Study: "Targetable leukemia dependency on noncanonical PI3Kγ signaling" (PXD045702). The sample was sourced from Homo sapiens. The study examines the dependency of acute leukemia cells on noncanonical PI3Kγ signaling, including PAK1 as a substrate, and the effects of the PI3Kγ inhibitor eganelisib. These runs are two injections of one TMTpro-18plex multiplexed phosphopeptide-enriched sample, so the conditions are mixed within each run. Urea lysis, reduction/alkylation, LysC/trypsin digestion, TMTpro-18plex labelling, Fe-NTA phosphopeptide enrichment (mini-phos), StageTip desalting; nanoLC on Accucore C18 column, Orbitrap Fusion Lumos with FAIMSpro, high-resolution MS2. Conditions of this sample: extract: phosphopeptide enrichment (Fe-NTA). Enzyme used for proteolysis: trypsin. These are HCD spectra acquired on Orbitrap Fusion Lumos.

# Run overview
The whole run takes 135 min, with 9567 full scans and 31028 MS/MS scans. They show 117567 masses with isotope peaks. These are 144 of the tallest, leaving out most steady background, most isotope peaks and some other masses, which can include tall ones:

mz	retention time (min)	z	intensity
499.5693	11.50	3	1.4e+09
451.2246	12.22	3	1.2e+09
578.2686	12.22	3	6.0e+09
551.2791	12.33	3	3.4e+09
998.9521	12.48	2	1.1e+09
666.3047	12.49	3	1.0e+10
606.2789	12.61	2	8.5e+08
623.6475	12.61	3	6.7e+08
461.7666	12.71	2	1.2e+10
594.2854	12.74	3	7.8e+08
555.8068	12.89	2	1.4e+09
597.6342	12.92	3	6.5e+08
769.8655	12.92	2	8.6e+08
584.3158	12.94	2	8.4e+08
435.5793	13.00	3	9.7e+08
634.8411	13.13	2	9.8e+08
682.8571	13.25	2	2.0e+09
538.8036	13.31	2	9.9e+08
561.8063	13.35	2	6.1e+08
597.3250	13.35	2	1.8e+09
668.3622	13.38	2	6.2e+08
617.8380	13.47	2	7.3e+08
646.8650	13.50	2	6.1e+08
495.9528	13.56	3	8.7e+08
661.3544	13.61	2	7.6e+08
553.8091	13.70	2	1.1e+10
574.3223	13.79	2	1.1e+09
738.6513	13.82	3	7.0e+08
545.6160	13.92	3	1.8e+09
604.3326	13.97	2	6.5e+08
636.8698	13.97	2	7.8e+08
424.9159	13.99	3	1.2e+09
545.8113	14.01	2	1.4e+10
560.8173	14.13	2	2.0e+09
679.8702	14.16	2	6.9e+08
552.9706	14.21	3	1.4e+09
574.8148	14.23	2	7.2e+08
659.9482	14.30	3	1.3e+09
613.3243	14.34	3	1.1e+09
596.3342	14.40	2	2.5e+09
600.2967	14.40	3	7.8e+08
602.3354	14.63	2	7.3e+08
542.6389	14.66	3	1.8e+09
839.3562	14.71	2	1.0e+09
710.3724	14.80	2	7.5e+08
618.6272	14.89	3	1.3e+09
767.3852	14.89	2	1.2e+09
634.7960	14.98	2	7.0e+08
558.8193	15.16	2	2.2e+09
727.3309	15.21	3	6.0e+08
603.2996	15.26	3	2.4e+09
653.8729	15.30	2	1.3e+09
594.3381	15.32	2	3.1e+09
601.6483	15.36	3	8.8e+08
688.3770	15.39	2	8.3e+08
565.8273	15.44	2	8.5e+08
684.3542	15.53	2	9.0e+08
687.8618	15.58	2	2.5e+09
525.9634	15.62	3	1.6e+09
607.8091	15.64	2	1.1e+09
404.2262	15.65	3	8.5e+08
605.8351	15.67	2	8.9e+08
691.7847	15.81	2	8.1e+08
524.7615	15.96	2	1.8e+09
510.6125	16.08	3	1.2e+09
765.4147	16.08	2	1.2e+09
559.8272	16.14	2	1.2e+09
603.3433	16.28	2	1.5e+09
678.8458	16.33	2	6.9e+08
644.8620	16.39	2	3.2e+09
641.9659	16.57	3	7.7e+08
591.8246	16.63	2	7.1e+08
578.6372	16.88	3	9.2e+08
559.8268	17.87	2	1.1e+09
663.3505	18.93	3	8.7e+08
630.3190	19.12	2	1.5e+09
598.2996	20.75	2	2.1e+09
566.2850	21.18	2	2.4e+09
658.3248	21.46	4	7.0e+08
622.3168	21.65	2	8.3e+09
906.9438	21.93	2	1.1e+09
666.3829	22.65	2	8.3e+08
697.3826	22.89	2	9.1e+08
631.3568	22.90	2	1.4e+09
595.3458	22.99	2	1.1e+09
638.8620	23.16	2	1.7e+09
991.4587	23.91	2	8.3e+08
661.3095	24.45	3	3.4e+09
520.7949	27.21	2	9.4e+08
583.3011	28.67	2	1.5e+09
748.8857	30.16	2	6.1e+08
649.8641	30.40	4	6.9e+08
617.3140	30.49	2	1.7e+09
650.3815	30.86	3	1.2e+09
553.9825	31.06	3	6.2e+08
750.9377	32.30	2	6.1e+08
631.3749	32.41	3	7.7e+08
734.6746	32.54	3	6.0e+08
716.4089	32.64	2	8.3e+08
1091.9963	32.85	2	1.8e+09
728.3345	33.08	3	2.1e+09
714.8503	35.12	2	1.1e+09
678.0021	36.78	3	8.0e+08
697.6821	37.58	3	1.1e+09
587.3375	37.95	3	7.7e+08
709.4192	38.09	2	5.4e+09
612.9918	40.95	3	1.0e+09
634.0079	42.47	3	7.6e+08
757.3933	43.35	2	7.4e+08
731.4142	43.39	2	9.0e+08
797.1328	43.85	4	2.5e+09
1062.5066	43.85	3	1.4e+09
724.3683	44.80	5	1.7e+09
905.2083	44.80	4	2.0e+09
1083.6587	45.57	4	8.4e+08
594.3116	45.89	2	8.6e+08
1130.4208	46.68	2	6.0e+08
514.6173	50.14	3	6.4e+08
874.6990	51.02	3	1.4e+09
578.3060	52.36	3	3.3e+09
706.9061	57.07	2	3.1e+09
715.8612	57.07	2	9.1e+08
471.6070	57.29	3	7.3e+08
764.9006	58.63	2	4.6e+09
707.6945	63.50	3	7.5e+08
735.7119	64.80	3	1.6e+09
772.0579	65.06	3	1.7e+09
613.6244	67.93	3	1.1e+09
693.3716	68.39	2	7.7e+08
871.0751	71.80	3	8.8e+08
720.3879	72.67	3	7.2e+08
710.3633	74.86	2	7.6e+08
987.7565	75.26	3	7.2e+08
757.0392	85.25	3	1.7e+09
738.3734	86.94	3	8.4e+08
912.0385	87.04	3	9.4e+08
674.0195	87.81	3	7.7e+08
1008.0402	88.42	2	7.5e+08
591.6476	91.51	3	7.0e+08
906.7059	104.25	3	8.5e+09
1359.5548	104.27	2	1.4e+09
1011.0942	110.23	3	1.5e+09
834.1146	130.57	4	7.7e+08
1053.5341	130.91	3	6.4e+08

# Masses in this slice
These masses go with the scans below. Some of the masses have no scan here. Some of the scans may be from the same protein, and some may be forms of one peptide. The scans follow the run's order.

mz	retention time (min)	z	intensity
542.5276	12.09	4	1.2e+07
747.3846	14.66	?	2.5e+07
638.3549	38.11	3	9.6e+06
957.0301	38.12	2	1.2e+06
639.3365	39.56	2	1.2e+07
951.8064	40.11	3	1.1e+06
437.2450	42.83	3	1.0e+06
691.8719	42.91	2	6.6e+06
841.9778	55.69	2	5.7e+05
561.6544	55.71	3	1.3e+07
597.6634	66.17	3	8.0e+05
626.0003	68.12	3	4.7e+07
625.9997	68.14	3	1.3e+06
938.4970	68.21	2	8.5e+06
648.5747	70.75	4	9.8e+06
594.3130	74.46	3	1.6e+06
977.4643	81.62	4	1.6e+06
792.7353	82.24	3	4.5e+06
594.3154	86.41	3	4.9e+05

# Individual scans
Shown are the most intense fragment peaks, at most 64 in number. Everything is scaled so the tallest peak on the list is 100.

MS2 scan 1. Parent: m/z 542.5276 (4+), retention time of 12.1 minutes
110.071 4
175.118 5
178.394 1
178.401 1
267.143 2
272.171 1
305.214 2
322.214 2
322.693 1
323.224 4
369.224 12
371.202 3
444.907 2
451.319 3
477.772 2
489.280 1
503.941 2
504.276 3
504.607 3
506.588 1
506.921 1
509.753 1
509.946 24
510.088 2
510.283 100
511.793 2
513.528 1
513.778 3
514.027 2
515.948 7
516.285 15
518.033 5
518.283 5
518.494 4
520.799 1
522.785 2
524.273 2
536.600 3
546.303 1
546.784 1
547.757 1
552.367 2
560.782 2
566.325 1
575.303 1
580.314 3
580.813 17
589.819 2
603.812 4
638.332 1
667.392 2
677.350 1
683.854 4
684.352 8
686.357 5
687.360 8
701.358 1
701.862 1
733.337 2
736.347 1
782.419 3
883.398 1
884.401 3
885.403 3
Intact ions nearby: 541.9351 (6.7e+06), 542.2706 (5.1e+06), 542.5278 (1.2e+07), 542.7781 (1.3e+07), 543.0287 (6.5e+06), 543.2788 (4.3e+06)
Top hit: (+304.21)-RNS(+79.97)LQHHQDDTK(+304.21)
How sure: strong, 90%
Protein: Centrosomal protein of 128 kDa (CEP128, Q6ZU80)
Labelled peaks:
| m/z | ion |
|---|---|
| 518.283 | precursor-H3PO4^4 iso1 |
| 518.033 | precursor-H3PO4^4 |
| 110.071 | Imm-H |
| 782.419 | y(4) |
| 451.319 | y(1) |
| 552.367 | y(2) |
| 511.793 | b(6)-H3PO4^2 |
| 667.392 | y(3) |
| 560.782 | b(6)^2 |
| 305.214 | intact tag |
| 524.273 | y(6)^2 |
| 322.693 | b(3)-H3PO4^2 |
| 701.862 | b(9)-H3PO4^2 |

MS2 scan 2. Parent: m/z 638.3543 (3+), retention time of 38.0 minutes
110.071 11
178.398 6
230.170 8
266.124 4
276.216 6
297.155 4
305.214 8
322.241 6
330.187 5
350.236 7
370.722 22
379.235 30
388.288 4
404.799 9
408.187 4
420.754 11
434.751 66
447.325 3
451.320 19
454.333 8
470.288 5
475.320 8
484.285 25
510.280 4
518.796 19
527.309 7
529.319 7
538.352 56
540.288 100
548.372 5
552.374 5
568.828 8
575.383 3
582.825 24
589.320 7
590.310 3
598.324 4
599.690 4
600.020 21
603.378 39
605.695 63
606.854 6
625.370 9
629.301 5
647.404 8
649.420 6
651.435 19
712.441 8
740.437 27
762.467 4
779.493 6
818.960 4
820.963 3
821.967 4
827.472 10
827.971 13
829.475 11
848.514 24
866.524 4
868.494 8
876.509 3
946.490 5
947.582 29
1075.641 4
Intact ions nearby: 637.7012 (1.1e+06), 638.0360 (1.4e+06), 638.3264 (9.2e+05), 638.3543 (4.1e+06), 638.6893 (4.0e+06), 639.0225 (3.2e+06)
Top hit: (+304.21)-GLQHQVS(+79.97)QISK(+304.21)
How sure: very strong, 99%
Protein: Centrosomal protein of 128 kDa (CEP128, Q6ZU80)
Labelled peaks:
| m/z | ion |
|---|---|
| 434.751 | b(5)^2 |
| 605.695 | precursor-H3PO4^3 |
| 538.352 | y(2) |
| 603.378 | b(3) |
| 947.582 | y(6)-H3PO4 |
| 740.437 | b(4) |
| 484.285 | b(6)^2 |
| 848.514 | y(5)-H3PO4 |
| 582.825 | b(8)-H3PO4^2 |
| 370.722 | b(4)^2 |
| 451.320 | y(1) |
| 518.796 | b(7)-H3PO4^2 |
| 651.435 | y(3) |
| 110.071 | Imm-H |
| 475.320 | b(2) |
| 305.214 | intact tag |
| 712.441 | a(4) |
| 868.494 | b(5) |
| 779.493 | y(4) |
| 606.854 | y(8)-H3PO4^2 |
| 946.490 | y(5) |
| 762.467 | y(4)-NH3 |
| 1075.641 | y(7)-H3PO4 |
| 266.124 | int. QH |
| 575.383 | a(3) |
| 447.325 | a(2) |

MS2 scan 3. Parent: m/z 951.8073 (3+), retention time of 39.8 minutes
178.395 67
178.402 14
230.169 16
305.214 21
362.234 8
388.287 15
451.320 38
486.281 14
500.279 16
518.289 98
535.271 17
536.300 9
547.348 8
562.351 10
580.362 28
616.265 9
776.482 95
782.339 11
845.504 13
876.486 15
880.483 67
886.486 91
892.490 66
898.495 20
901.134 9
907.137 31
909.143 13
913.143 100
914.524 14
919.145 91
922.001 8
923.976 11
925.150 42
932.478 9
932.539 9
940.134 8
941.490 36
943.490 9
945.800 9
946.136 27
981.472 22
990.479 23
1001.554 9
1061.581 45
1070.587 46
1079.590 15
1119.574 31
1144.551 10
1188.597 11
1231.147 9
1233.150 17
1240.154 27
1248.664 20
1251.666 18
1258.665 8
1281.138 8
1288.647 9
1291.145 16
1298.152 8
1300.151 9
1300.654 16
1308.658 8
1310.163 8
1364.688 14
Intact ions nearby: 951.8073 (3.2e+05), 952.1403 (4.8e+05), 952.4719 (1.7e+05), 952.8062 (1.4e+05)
Top hit: (+304.21)-GSS(+79.97)PSIRPIQGSQGSSS(+79.97)PVEK(+304.21)
How sure: moderate, 80%
Could also be: (+304.21)-GS(+79.97)SPSIRPIQGSQGSSS(+79.97)PVEK(+304.21), very weak, 5%
Localization is not certain.
Protein: Ubiquitin carboxyl-terminal hydrolase BAP1 (BAP1, Q92560)
Labelled peaks, taking the likeliest candidate:
| m/z | ion |
|---|---|
| 518.289 | b(3)-H3PO4 |
| 776.482 | y(4) |
| 919.145 | precursor-H3PO4^3 |
| 1070.587 | y(18)-H3PO4^2 |
| 451.320 | y(1) |
| 1119.574 | y(18)^2 |
| 580.362 | y(2) |
| 946.136 | precursor-NH3^3 |
| 990.479 | b(17)-H3PO4^2 |
| 305.214 | intact tag |
| 535.271 | b(7)^2 |
| 486.281 | b(7)-H3PO4^2 |
| 845.504 | y(5)-H3PO4 |
| 782.339 | b(5)-H2O |
| 562.351 | y(2)-H2O |
| 945.800 | precursor-H2O^3 |
| 932.539 | y(6)-H3PO4 |
| 616.265 | b(3) |
| 943.490 | y(5) |
| 362.234 | b(1) |
| 922.001 | y(15)-H3PO4^2 |

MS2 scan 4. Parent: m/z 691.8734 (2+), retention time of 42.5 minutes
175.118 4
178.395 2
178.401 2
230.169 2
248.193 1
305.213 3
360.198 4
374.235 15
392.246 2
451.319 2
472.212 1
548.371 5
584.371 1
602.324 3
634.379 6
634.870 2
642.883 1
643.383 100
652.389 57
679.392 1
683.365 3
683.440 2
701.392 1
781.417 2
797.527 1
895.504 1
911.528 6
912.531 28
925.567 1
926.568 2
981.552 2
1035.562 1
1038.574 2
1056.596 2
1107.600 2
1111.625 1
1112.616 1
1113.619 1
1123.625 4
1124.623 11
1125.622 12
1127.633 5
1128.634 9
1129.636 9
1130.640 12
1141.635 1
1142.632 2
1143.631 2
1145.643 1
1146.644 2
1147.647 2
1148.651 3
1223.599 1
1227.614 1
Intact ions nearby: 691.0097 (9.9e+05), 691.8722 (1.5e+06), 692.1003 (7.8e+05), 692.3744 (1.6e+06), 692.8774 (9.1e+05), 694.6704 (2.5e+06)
Top hit: (+304.21)-S(+79.97)PLVLEANR
How sure: strong, 90%
Protein: Ubiquitin carboxyl-terminal hydrolase BAP1 (BAP1, Q92560)
Labelled peaks:
| m/z | ion |
|---|---|
| 911.528 | y(8) |
| 175.118 | y(1) |
| 360.198 | y(3) |
| 305.213 | intact tag |
| 602.324 | y(5) |
| 683.440 | b(4)-H3PO4 |
| 781.417 | b(4) |
| 701.392 | y(6) |
| 472.212 | b(1) |
| 584.371 | b(3)-H3PO4 |
| 925.567 | b(6)-H3PO4 |
| 642.883 | precursor-H3PO4^2 |

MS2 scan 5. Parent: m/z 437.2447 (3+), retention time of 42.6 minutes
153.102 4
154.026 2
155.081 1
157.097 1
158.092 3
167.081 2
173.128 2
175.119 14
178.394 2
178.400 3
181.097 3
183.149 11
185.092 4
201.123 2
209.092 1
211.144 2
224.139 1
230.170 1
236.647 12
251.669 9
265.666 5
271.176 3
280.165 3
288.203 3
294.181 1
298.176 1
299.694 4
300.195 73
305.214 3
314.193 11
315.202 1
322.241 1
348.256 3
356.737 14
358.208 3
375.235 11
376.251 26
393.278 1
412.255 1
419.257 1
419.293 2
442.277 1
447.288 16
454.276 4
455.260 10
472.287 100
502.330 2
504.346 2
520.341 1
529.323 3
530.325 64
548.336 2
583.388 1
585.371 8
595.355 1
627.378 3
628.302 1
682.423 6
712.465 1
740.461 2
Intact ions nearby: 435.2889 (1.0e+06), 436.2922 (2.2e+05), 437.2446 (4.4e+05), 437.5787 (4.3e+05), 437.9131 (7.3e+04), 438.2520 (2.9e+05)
Top hit: (+304.21)-AAT(+79.97)PLPSLR
How sure: very strong, 99%
Protein: TSC22 domain family protein 4 (TSC22D4, Q9Y3Q8)
Labelled peaks:
| m/z | ion |
|---|---|
| 472.287 | y(4) |
| 530.325 | b(3)-H3PO4 |
| 376.251 | b(1) |
| 447.288 | b(2) |
| 175.119 | y(1) |
| 236.647 | y(4)^2 |
| 183.149 | int. PL-CO |
| 375.235 | y(3) |
| 455.260 | y(4)-NH3 |
| 585.371 | y(5) |
| 682.423 | y(6) |
| 454.276 | y(4)-H2O |
| 185.092 | int. PS |
| 348.256 | a(1) |
| 271.176 | y(2)-NH3 |
| 627.378 | b(4)-H3PO4 |
| 305.214 | intact tag |
| 280.165 | int. LPS-H2O |
| 288.203 | y(2) |
| 358.208 | y(3)-NH3 |
| 158.092 | y(1)-NH3 |
| 419.293 | a(2) |
| 173.128 | int. SL-CO |
| 201.123 | int. SL |
| 167.081 | int. PS-H2O |
| 211.144 | int. PL |
| 740.461 | b(5)-H3PO4 |
| 157.097 | int. PS-CO |
| 628.302 | b(3) |
| 298.176 | int. LPS |

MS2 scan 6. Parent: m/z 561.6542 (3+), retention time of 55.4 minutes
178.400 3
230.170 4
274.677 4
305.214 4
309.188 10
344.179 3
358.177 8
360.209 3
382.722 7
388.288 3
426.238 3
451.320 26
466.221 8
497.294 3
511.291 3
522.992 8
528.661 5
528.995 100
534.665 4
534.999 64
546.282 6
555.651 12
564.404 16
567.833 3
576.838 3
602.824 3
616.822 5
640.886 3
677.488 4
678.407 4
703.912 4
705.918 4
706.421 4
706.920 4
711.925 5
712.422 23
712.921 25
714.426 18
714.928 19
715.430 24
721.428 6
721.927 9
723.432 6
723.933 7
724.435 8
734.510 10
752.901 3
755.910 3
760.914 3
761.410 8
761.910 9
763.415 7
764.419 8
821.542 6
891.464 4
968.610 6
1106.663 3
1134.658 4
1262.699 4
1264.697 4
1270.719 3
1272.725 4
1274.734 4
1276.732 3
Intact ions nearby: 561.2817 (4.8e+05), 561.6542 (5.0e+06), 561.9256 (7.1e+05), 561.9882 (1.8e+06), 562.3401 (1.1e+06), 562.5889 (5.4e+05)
Top hit: (+304.21)-SRS(+79.97)FSGLIK(+304.21)
How sure: strong, 90%
Could also be: (+304.21)-S(+79.97)RSFSGLIK(+304.21), very weak, 10%
Localization is not certain.
Protein: Rho GTPase-activating protein 19 (ARHGAP19, Q14CB8)
Labelled peaks, taking the likeliest candidate:
| m/z | ion |
|---|---|
| 528.995 | precursor-H3PO4^3 |
| 451.320 | y(1) |
| 564.404 | y(2) |
| 555.651 | precursor-H2O^3 |
| 734.510 | y(4) |
| 309.188 | b(3)-H3PO4^2 |
| 358.177 | b(3)^2 |
| 466.221 | b(5)-H2O^2 |
| 382.722 | b(4)-H3PO4^2 |
| 821.542 | y(5) |
| 968.610 | y(6) |
| 616.822 | b(8)^2 |
| 274.677 | b(2)^2 |
| 305.214 | intact tag |
| 1134.658 | b(8)-H3PO4 |
| 677.488 | y(3) |
| 426.238 | b(5)-H3PO4^2 |
| 567.833 | b(8)-H3PO4^2 |
| 511.291 | b(7)-H3PO4^2 |

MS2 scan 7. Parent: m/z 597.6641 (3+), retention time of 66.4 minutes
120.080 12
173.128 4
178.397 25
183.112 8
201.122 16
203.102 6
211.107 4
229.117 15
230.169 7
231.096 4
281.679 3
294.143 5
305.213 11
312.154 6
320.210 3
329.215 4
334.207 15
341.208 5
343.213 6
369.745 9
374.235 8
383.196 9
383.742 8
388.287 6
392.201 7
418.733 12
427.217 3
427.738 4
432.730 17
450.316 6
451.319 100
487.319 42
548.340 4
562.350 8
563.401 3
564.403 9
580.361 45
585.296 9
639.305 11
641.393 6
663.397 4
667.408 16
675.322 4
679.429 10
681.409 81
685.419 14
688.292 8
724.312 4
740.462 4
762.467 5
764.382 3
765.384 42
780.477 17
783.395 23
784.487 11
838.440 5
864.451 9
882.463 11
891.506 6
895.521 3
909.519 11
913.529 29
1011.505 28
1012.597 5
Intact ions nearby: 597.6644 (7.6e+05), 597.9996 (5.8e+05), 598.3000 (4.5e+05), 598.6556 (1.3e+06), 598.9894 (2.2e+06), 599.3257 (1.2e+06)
Top hit: (+304.21)-S(+79.97)LPTVEVTEK(+304.21)
How sure: very strong, 99%
Protein: Centrosomal protein of 128 kDa (CEP128, Q6ZU80)
Labelled peaks:
| m/z | ion |
|---|---|
| 451.319 | y(1) |
| 681.409 | y(3) |
| 580.361 | y(2) |
| 765.384 | b(4)-H2O |
| 487.319 | b(2)-H3PO4 |
| 913.529 | b(6)-H3PO4 |
| 1011.505 | b(6) |
| 783.395 | b(4) |
| 780.477 | y(4) |
| 201.122 | int. TV |
| 229.117 | int. VE |
| 685.419 | b(4)-H3PO4 |
| 882.463 | b(5) |
| 305.213 | intact tag |
| 784.487 | b(5)-H3PO4 |
| 909.519 | y(5) |
| 864.451 | b(5)-H2O |
| 585.296 | b(2) |
| 183.112 | int. TV-H2O |
| 562.350 | y(2)-H2O |
| 891.506 | y(5)-H2O |
| 203.102 | int. TE-CO |
| 1012.597 | b(7)-H3PO4 |
| 341.208 | y(3)^2 |
| 762.467 | y(4)-H2O |
| 173.128 | int. TV-CO |
| 231.096 | int. TE |
| 663.397 | y(3)-H2O |
| 211.107 | int. VE-H2O |
| 281.679 | y(2)-H2O^2 |
| 427.217 | int. PTVE |

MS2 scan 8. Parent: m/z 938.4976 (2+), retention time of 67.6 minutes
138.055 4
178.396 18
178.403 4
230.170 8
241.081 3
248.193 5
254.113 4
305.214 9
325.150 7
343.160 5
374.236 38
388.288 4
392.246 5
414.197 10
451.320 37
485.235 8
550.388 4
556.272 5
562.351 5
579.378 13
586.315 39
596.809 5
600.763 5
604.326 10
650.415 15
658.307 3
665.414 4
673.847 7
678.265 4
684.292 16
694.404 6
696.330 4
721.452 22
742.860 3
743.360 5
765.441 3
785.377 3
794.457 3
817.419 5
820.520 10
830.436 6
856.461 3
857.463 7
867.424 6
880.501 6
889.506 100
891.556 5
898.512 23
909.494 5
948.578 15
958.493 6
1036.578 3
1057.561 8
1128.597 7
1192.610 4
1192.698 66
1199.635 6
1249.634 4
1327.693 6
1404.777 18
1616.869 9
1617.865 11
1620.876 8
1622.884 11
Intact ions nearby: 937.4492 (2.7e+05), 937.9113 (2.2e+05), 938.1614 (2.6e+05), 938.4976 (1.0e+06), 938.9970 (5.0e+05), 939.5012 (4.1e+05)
Top hit: (+304.21)-S(+79.97)PDPFGAVAAQK(+304.21)
How sure: very strong, 99%
Protein: TSC22 domain family protein 4 (TSC22D4, Q9Y3Q8)
Labelled peaks:
| m/z | ion |
|---|---|
| 889.506 | precursor-H3PO4^2 |
| 1192.698 | y(9) |
| 586.315 | b(3)-H3PO4 |
| 451.320 | y(1) |
| 721.452 | y(4) |
| 1404.777 | y(11) |
| 684.292 | b(3) |
| 650.415 | y(3) |
| 948.578 | y(7) |
| 579.378 | y(2) |
| 820.520 | y(5) |
| 305.214 | intact tag |
| 1057.561 | b(8)-H3PO4 |
| 1128.597 | b(9)-H3PO4 |
| 958.493 | b(7)-H3PO4 |
| 1327.693 | b(11)-H3PO4 |
| 830.436 | b(5)-H3PO4 |
| 1199.635 | b(10)-H3PO4 |
| 891.556 | y(6) |
| 562.351 | y(2)-NH3 |

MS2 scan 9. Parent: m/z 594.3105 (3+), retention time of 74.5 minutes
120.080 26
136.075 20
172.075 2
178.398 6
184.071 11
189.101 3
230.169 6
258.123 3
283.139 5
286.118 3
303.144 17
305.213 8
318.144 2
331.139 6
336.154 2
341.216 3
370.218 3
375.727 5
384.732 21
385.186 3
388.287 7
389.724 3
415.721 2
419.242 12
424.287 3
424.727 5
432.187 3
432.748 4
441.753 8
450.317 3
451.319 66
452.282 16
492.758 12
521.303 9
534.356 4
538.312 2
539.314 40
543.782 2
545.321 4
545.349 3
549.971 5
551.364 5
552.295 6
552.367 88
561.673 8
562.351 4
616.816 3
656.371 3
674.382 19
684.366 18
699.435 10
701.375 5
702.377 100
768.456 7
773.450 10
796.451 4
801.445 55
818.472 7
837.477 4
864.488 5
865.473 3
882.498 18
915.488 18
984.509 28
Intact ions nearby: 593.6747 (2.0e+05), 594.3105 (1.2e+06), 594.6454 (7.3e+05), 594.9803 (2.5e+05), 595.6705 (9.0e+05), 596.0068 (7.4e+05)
Top hit: (+304.21)-FSYVNS(+79.97)FTK(+304.21)
How sure: very strong, 99%
Protein: Centrosomal protein of 128 kDa (CEP128, Q6ZU80)
Labelled peaks:
| m/z | ion |
|---|---|
| 702.377 | b(3) |
| 552.367 | y(2) |
| 451.319 | y(1) |
| 801.445 | b(4) |
| 539.314 | b(2) |
| 984.509 | b(6)-H3PO4 |
| 120.080 | Imm-F |
| 384.732 | y(4)-H3PO4^2 |
| 136.075 | Imm-Y |
| 674.382 | a(3) |
| 882.498 | y(5)-H3PO4 |
| 915.488 | b(5) |
| 684.366 | b(3)-H2O |
| 452.282 | b(1) |
| 699.435 | y(3) |
| 773.450 | a(4) |
| 521.303 | b(2)-H2O |
| 305.213 | intact tag |
| 441.753 | y(5)-H3PO4^2 |
| 768.456 | y(4)-H3PO4 |
| 534.356 | y(2)-H2O |
| 341.216 | y(3)-H2O^2 |
| 424.287 | a(1) |

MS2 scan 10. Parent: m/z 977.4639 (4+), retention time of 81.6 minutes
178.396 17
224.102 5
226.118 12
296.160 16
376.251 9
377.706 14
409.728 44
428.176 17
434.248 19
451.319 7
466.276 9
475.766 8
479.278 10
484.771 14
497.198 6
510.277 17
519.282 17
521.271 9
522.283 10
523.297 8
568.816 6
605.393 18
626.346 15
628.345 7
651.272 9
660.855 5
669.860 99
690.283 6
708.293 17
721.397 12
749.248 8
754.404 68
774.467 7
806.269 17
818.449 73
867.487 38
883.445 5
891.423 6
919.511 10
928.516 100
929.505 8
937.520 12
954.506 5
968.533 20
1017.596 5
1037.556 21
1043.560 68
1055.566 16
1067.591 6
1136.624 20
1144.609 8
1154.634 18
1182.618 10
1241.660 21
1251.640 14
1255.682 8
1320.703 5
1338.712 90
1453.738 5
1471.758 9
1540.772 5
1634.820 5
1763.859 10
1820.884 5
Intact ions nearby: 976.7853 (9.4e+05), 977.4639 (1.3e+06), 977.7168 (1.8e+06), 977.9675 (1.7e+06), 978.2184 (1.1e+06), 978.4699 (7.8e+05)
Top hit: (+304.21)-SSFQITSVTTDYEGPGS(+79.97)PGASDPPTPQPPTGPPPR
How sure: very strong, 99%
Protein: TSC22 domain family protein 4 (TSC22D4, Q9Y3Q8)
Labelled peaks:
| m/z | ion |
|---|---|
| 669.860 | y(13)^2 |
| 1338.712 | y(13) |
| 818.449 | y(8) |
| 1043.560 | y(10) |
| 754.404 | b(4) |
| 409.728 | y(8)^2 |
| 867.487 | b(5) |
| 1037.556 | b(7)-H2O |
| 1241.660 | y(12) |
| 968.533 | b(6) |
| 1136.624 | b(8)-H2O |
| 1154.634 | b(8) |
| 428.176 | int. PGASD |
| 296.160 | int. PPT |
| 1055.566 | b(7) |
| 626.346 | b(3) |
| 226.118 | int. PQ |
| 721.397 | y(7) |
| 1763.859 | b(13) |
| 522.283 | y(10)^2 |
| 479.278 | b(2) |
| 521.271 | int. PPTPQ |
| 1471.758 | b(11) |
| 466.276 | y(4) |
| 523.297 | y(5) |
| 1255.682 | b(9) |
| 1144.609 | y(11) |
| 1320.703 | y(13)-H2O |
| 1540.772 | y(15) |
| 1453.738 | y(14) |
| 1634.820 | b(12) |
| 660.855 | y(13)-H2O^2 |
| 1820.884 | b(14) |
| 883.445 | y(18)^2 |

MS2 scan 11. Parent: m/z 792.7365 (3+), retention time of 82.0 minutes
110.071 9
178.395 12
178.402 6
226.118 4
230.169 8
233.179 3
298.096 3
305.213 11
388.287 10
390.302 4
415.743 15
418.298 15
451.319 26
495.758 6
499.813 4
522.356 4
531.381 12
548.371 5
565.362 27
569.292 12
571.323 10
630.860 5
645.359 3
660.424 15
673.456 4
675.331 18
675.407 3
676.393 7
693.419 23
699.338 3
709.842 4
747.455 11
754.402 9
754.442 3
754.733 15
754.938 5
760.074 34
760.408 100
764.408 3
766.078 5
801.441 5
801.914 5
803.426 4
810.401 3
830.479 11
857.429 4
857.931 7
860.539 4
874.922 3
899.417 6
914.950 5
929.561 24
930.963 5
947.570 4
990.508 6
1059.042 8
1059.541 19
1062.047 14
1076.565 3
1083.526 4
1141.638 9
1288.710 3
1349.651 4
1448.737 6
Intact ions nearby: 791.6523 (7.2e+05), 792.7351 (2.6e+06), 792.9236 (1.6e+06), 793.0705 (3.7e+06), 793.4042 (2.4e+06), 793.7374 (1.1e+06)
Top hit: (+304.21)-LIESLS(+79.97)PDFC(+57.02)HQNK(+304.21)
How sure: very strong, 99%
Protein: WD repeat and coiled-coil-containing protein (WDCP, Q9H6R7)
Labelled peaks:
| m/z | ion |
|---|---|
| 760.074 | precursor-H3PO4^3 |
| 565.362 | y(2) |
| 451.319 | y(1) |
| 929.561 | b(6)-H3PO4 |
| 693.419 | y(3) |
| 675.331 | y(8)^2 |
| 415.743 | y(4)^2 |
| 418.298 | b(1) |
| 660.424 | b(3) |
| 569.292 | y(6)^2 |
| 531.381 | b(2) |
| 747.455 | b(4) |
| 830.479 | y(4) |
| 305.213 | intact tag |
| 1141.638 | b(8)-H3PO4 |
| 110.071 | Imm-H |
| 676.393 | y(3)-NH3 |
| 857.931 | b(12)-H3PO4^2 iso1 |
| 1448.737 | b(10)-H3PO4 |
| 495.758 | y(5)^2 |
| 990.508 | y(5) |
| 930.963 | y(13)-H3PO4^2 |
| 860.539 | b(5) |
| 709.842 | y(9)-H3PO4^2 |
| 857.429 | b(12)-H3PO4^2 |
| 390.302 | a(1) |
| 1349.651 | y(8) |
| 675.407 | y(3)-H2O |
| 1288.710 | b(9)-H3PO4 |
| 298.096 | int. C(+57.02)H |

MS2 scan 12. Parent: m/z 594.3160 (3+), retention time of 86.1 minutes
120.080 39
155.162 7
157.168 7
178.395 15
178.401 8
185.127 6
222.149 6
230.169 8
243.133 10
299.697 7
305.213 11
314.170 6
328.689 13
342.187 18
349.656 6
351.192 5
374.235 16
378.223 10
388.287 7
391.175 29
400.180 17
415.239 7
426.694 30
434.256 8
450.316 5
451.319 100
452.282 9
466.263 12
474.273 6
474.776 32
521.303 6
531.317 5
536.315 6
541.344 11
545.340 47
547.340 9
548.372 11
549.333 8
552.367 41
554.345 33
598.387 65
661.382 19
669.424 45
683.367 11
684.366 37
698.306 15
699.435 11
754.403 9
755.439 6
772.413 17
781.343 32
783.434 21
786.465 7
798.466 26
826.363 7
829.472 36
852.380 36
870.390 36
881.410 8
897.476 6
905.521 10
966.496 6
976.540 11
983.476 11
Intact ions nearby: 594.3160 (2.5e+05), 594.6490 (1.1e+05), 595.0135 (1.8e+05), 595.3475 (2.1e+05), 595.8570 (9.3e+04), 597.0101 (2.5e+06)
Top hit: (+304.21)-S(+79.97)PETALEAFK(+304.21)
How sure: very strong, 99%
Protein: Isoform 3 of Formin-1 (FMN1, Q68DA7-3)
Labelled peaks:
| m/z | ion |
|---|---|
| 451.319 | y(1) |
| 598.387 | y(2) |
| 669.424 | y(3) |
| 120.080 | Imm-F |
| 870.390 | b(5) |
| 852.380 | b(5)-H2O |
| 781.343 | b(4)-H2O |
| 798.466 | y(4) |
| 772.413 | b(5)-H3PO4 |
| 698.306 | b(3) |
| 305.213 | intact tag |
| 983.476 | b(6) |
| 299.697 | y(2)^2 |
| 314.170 | int. ALE |

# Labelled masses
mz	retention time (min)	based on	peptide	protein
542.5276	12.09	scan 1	(+304.21)-RNS(+79.97)LQHHQDDTK(+304.21)	CEP128
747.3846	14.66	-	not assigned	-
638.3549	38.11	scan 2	(+304.21)-GLQHQVS(+79.97)QISK(+304.21)	CEP128
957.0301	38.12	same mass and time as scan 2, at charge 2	(+304.21)-GLQHQVS(+79.97)QISK(+304.21)	CEP128
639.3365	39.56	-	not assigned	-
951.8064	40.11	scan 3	(+304.21)-GSS(+79.97)PSIRPIQGSQGSSS(+79.97)PVEK(+304.21) (site uncertain)	BAP1
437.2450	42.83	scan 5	(+304.21)-AAT(+79.97)PLPSLR	TSC22D4
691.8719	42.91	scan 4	(+304.21)-S(+79.97)PLVLEANR	BAP1
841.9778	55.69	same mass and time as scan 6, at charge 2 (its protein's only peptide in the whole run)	(+304.21)-SRS(+79.97)FSGLIK(+304.21) (site uncertain)	ARHGAP19 (rests on one peptide)
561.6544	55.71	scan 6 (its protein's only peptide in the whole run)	(+304.21)-SRS(+79.97)FSGLIK(+304.21) (site uncertain)	ARHGAP19 (rests on one peptide)
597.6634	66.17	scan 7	(+304.21)-S(+79.97)LPTVEVTEK(+304.21)	CEP128
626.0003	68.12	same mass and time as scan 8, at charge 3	(+304.21)-S(+79.97)PDPFGAVAAQK(+304.21)	TSC22D4
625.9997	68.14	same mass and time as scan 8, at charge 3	(+304.21)-S(+79.97)PDPFGAVAAQK(+304.21)	TSC22D4
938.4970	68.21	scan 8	(+304.21)-S(+79.97)PDPFGAVAAQK(+304.21)	TSC22D4
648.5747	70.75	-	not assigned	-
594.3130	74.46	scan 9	(+304.21)-FSYVNS(+79.97)FTK(+304.21)	CEP128
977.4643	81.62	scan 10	(+304.21)-SSFQITSVTTDYEGPGS(+79.97)PGASDPPTPQPPTGPPPR	TSC22D4
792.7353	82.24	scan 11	(+304.21)-LIESLS(+79.97)PDFC(+57.02)HQNK(+304.21)	WDCP
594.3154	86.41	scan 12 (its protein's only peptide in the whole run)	(+304.21)-S(+79.97)PETALEAFK(+304.21)	FMN1 (rests on one peptide)

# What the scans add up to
- Scans 1, 2, 7 and 9: 4 peptides of Centrosomal protein of 128 kDa (CEP128, Q6ZU80). These scans cover residues 31-40, 325-335, 1006-1017 and 1056-1064 of its 1094 residues.
- Scans 3 and 4: 2 peptides of Ubiquitin carboxyl-terminal hydrolase BAP1 (BAP1, Q92560). These scans cover residues 292-300 and 581-601 of its 729 residues.
- Scans 5, 8 and 10: 3 peptides of TSC22 domain family protein 4 (TSC22D4, Q9Y3Q8). These scans cover residues 8-42, 209-217 and 279-290 of its 395 residues.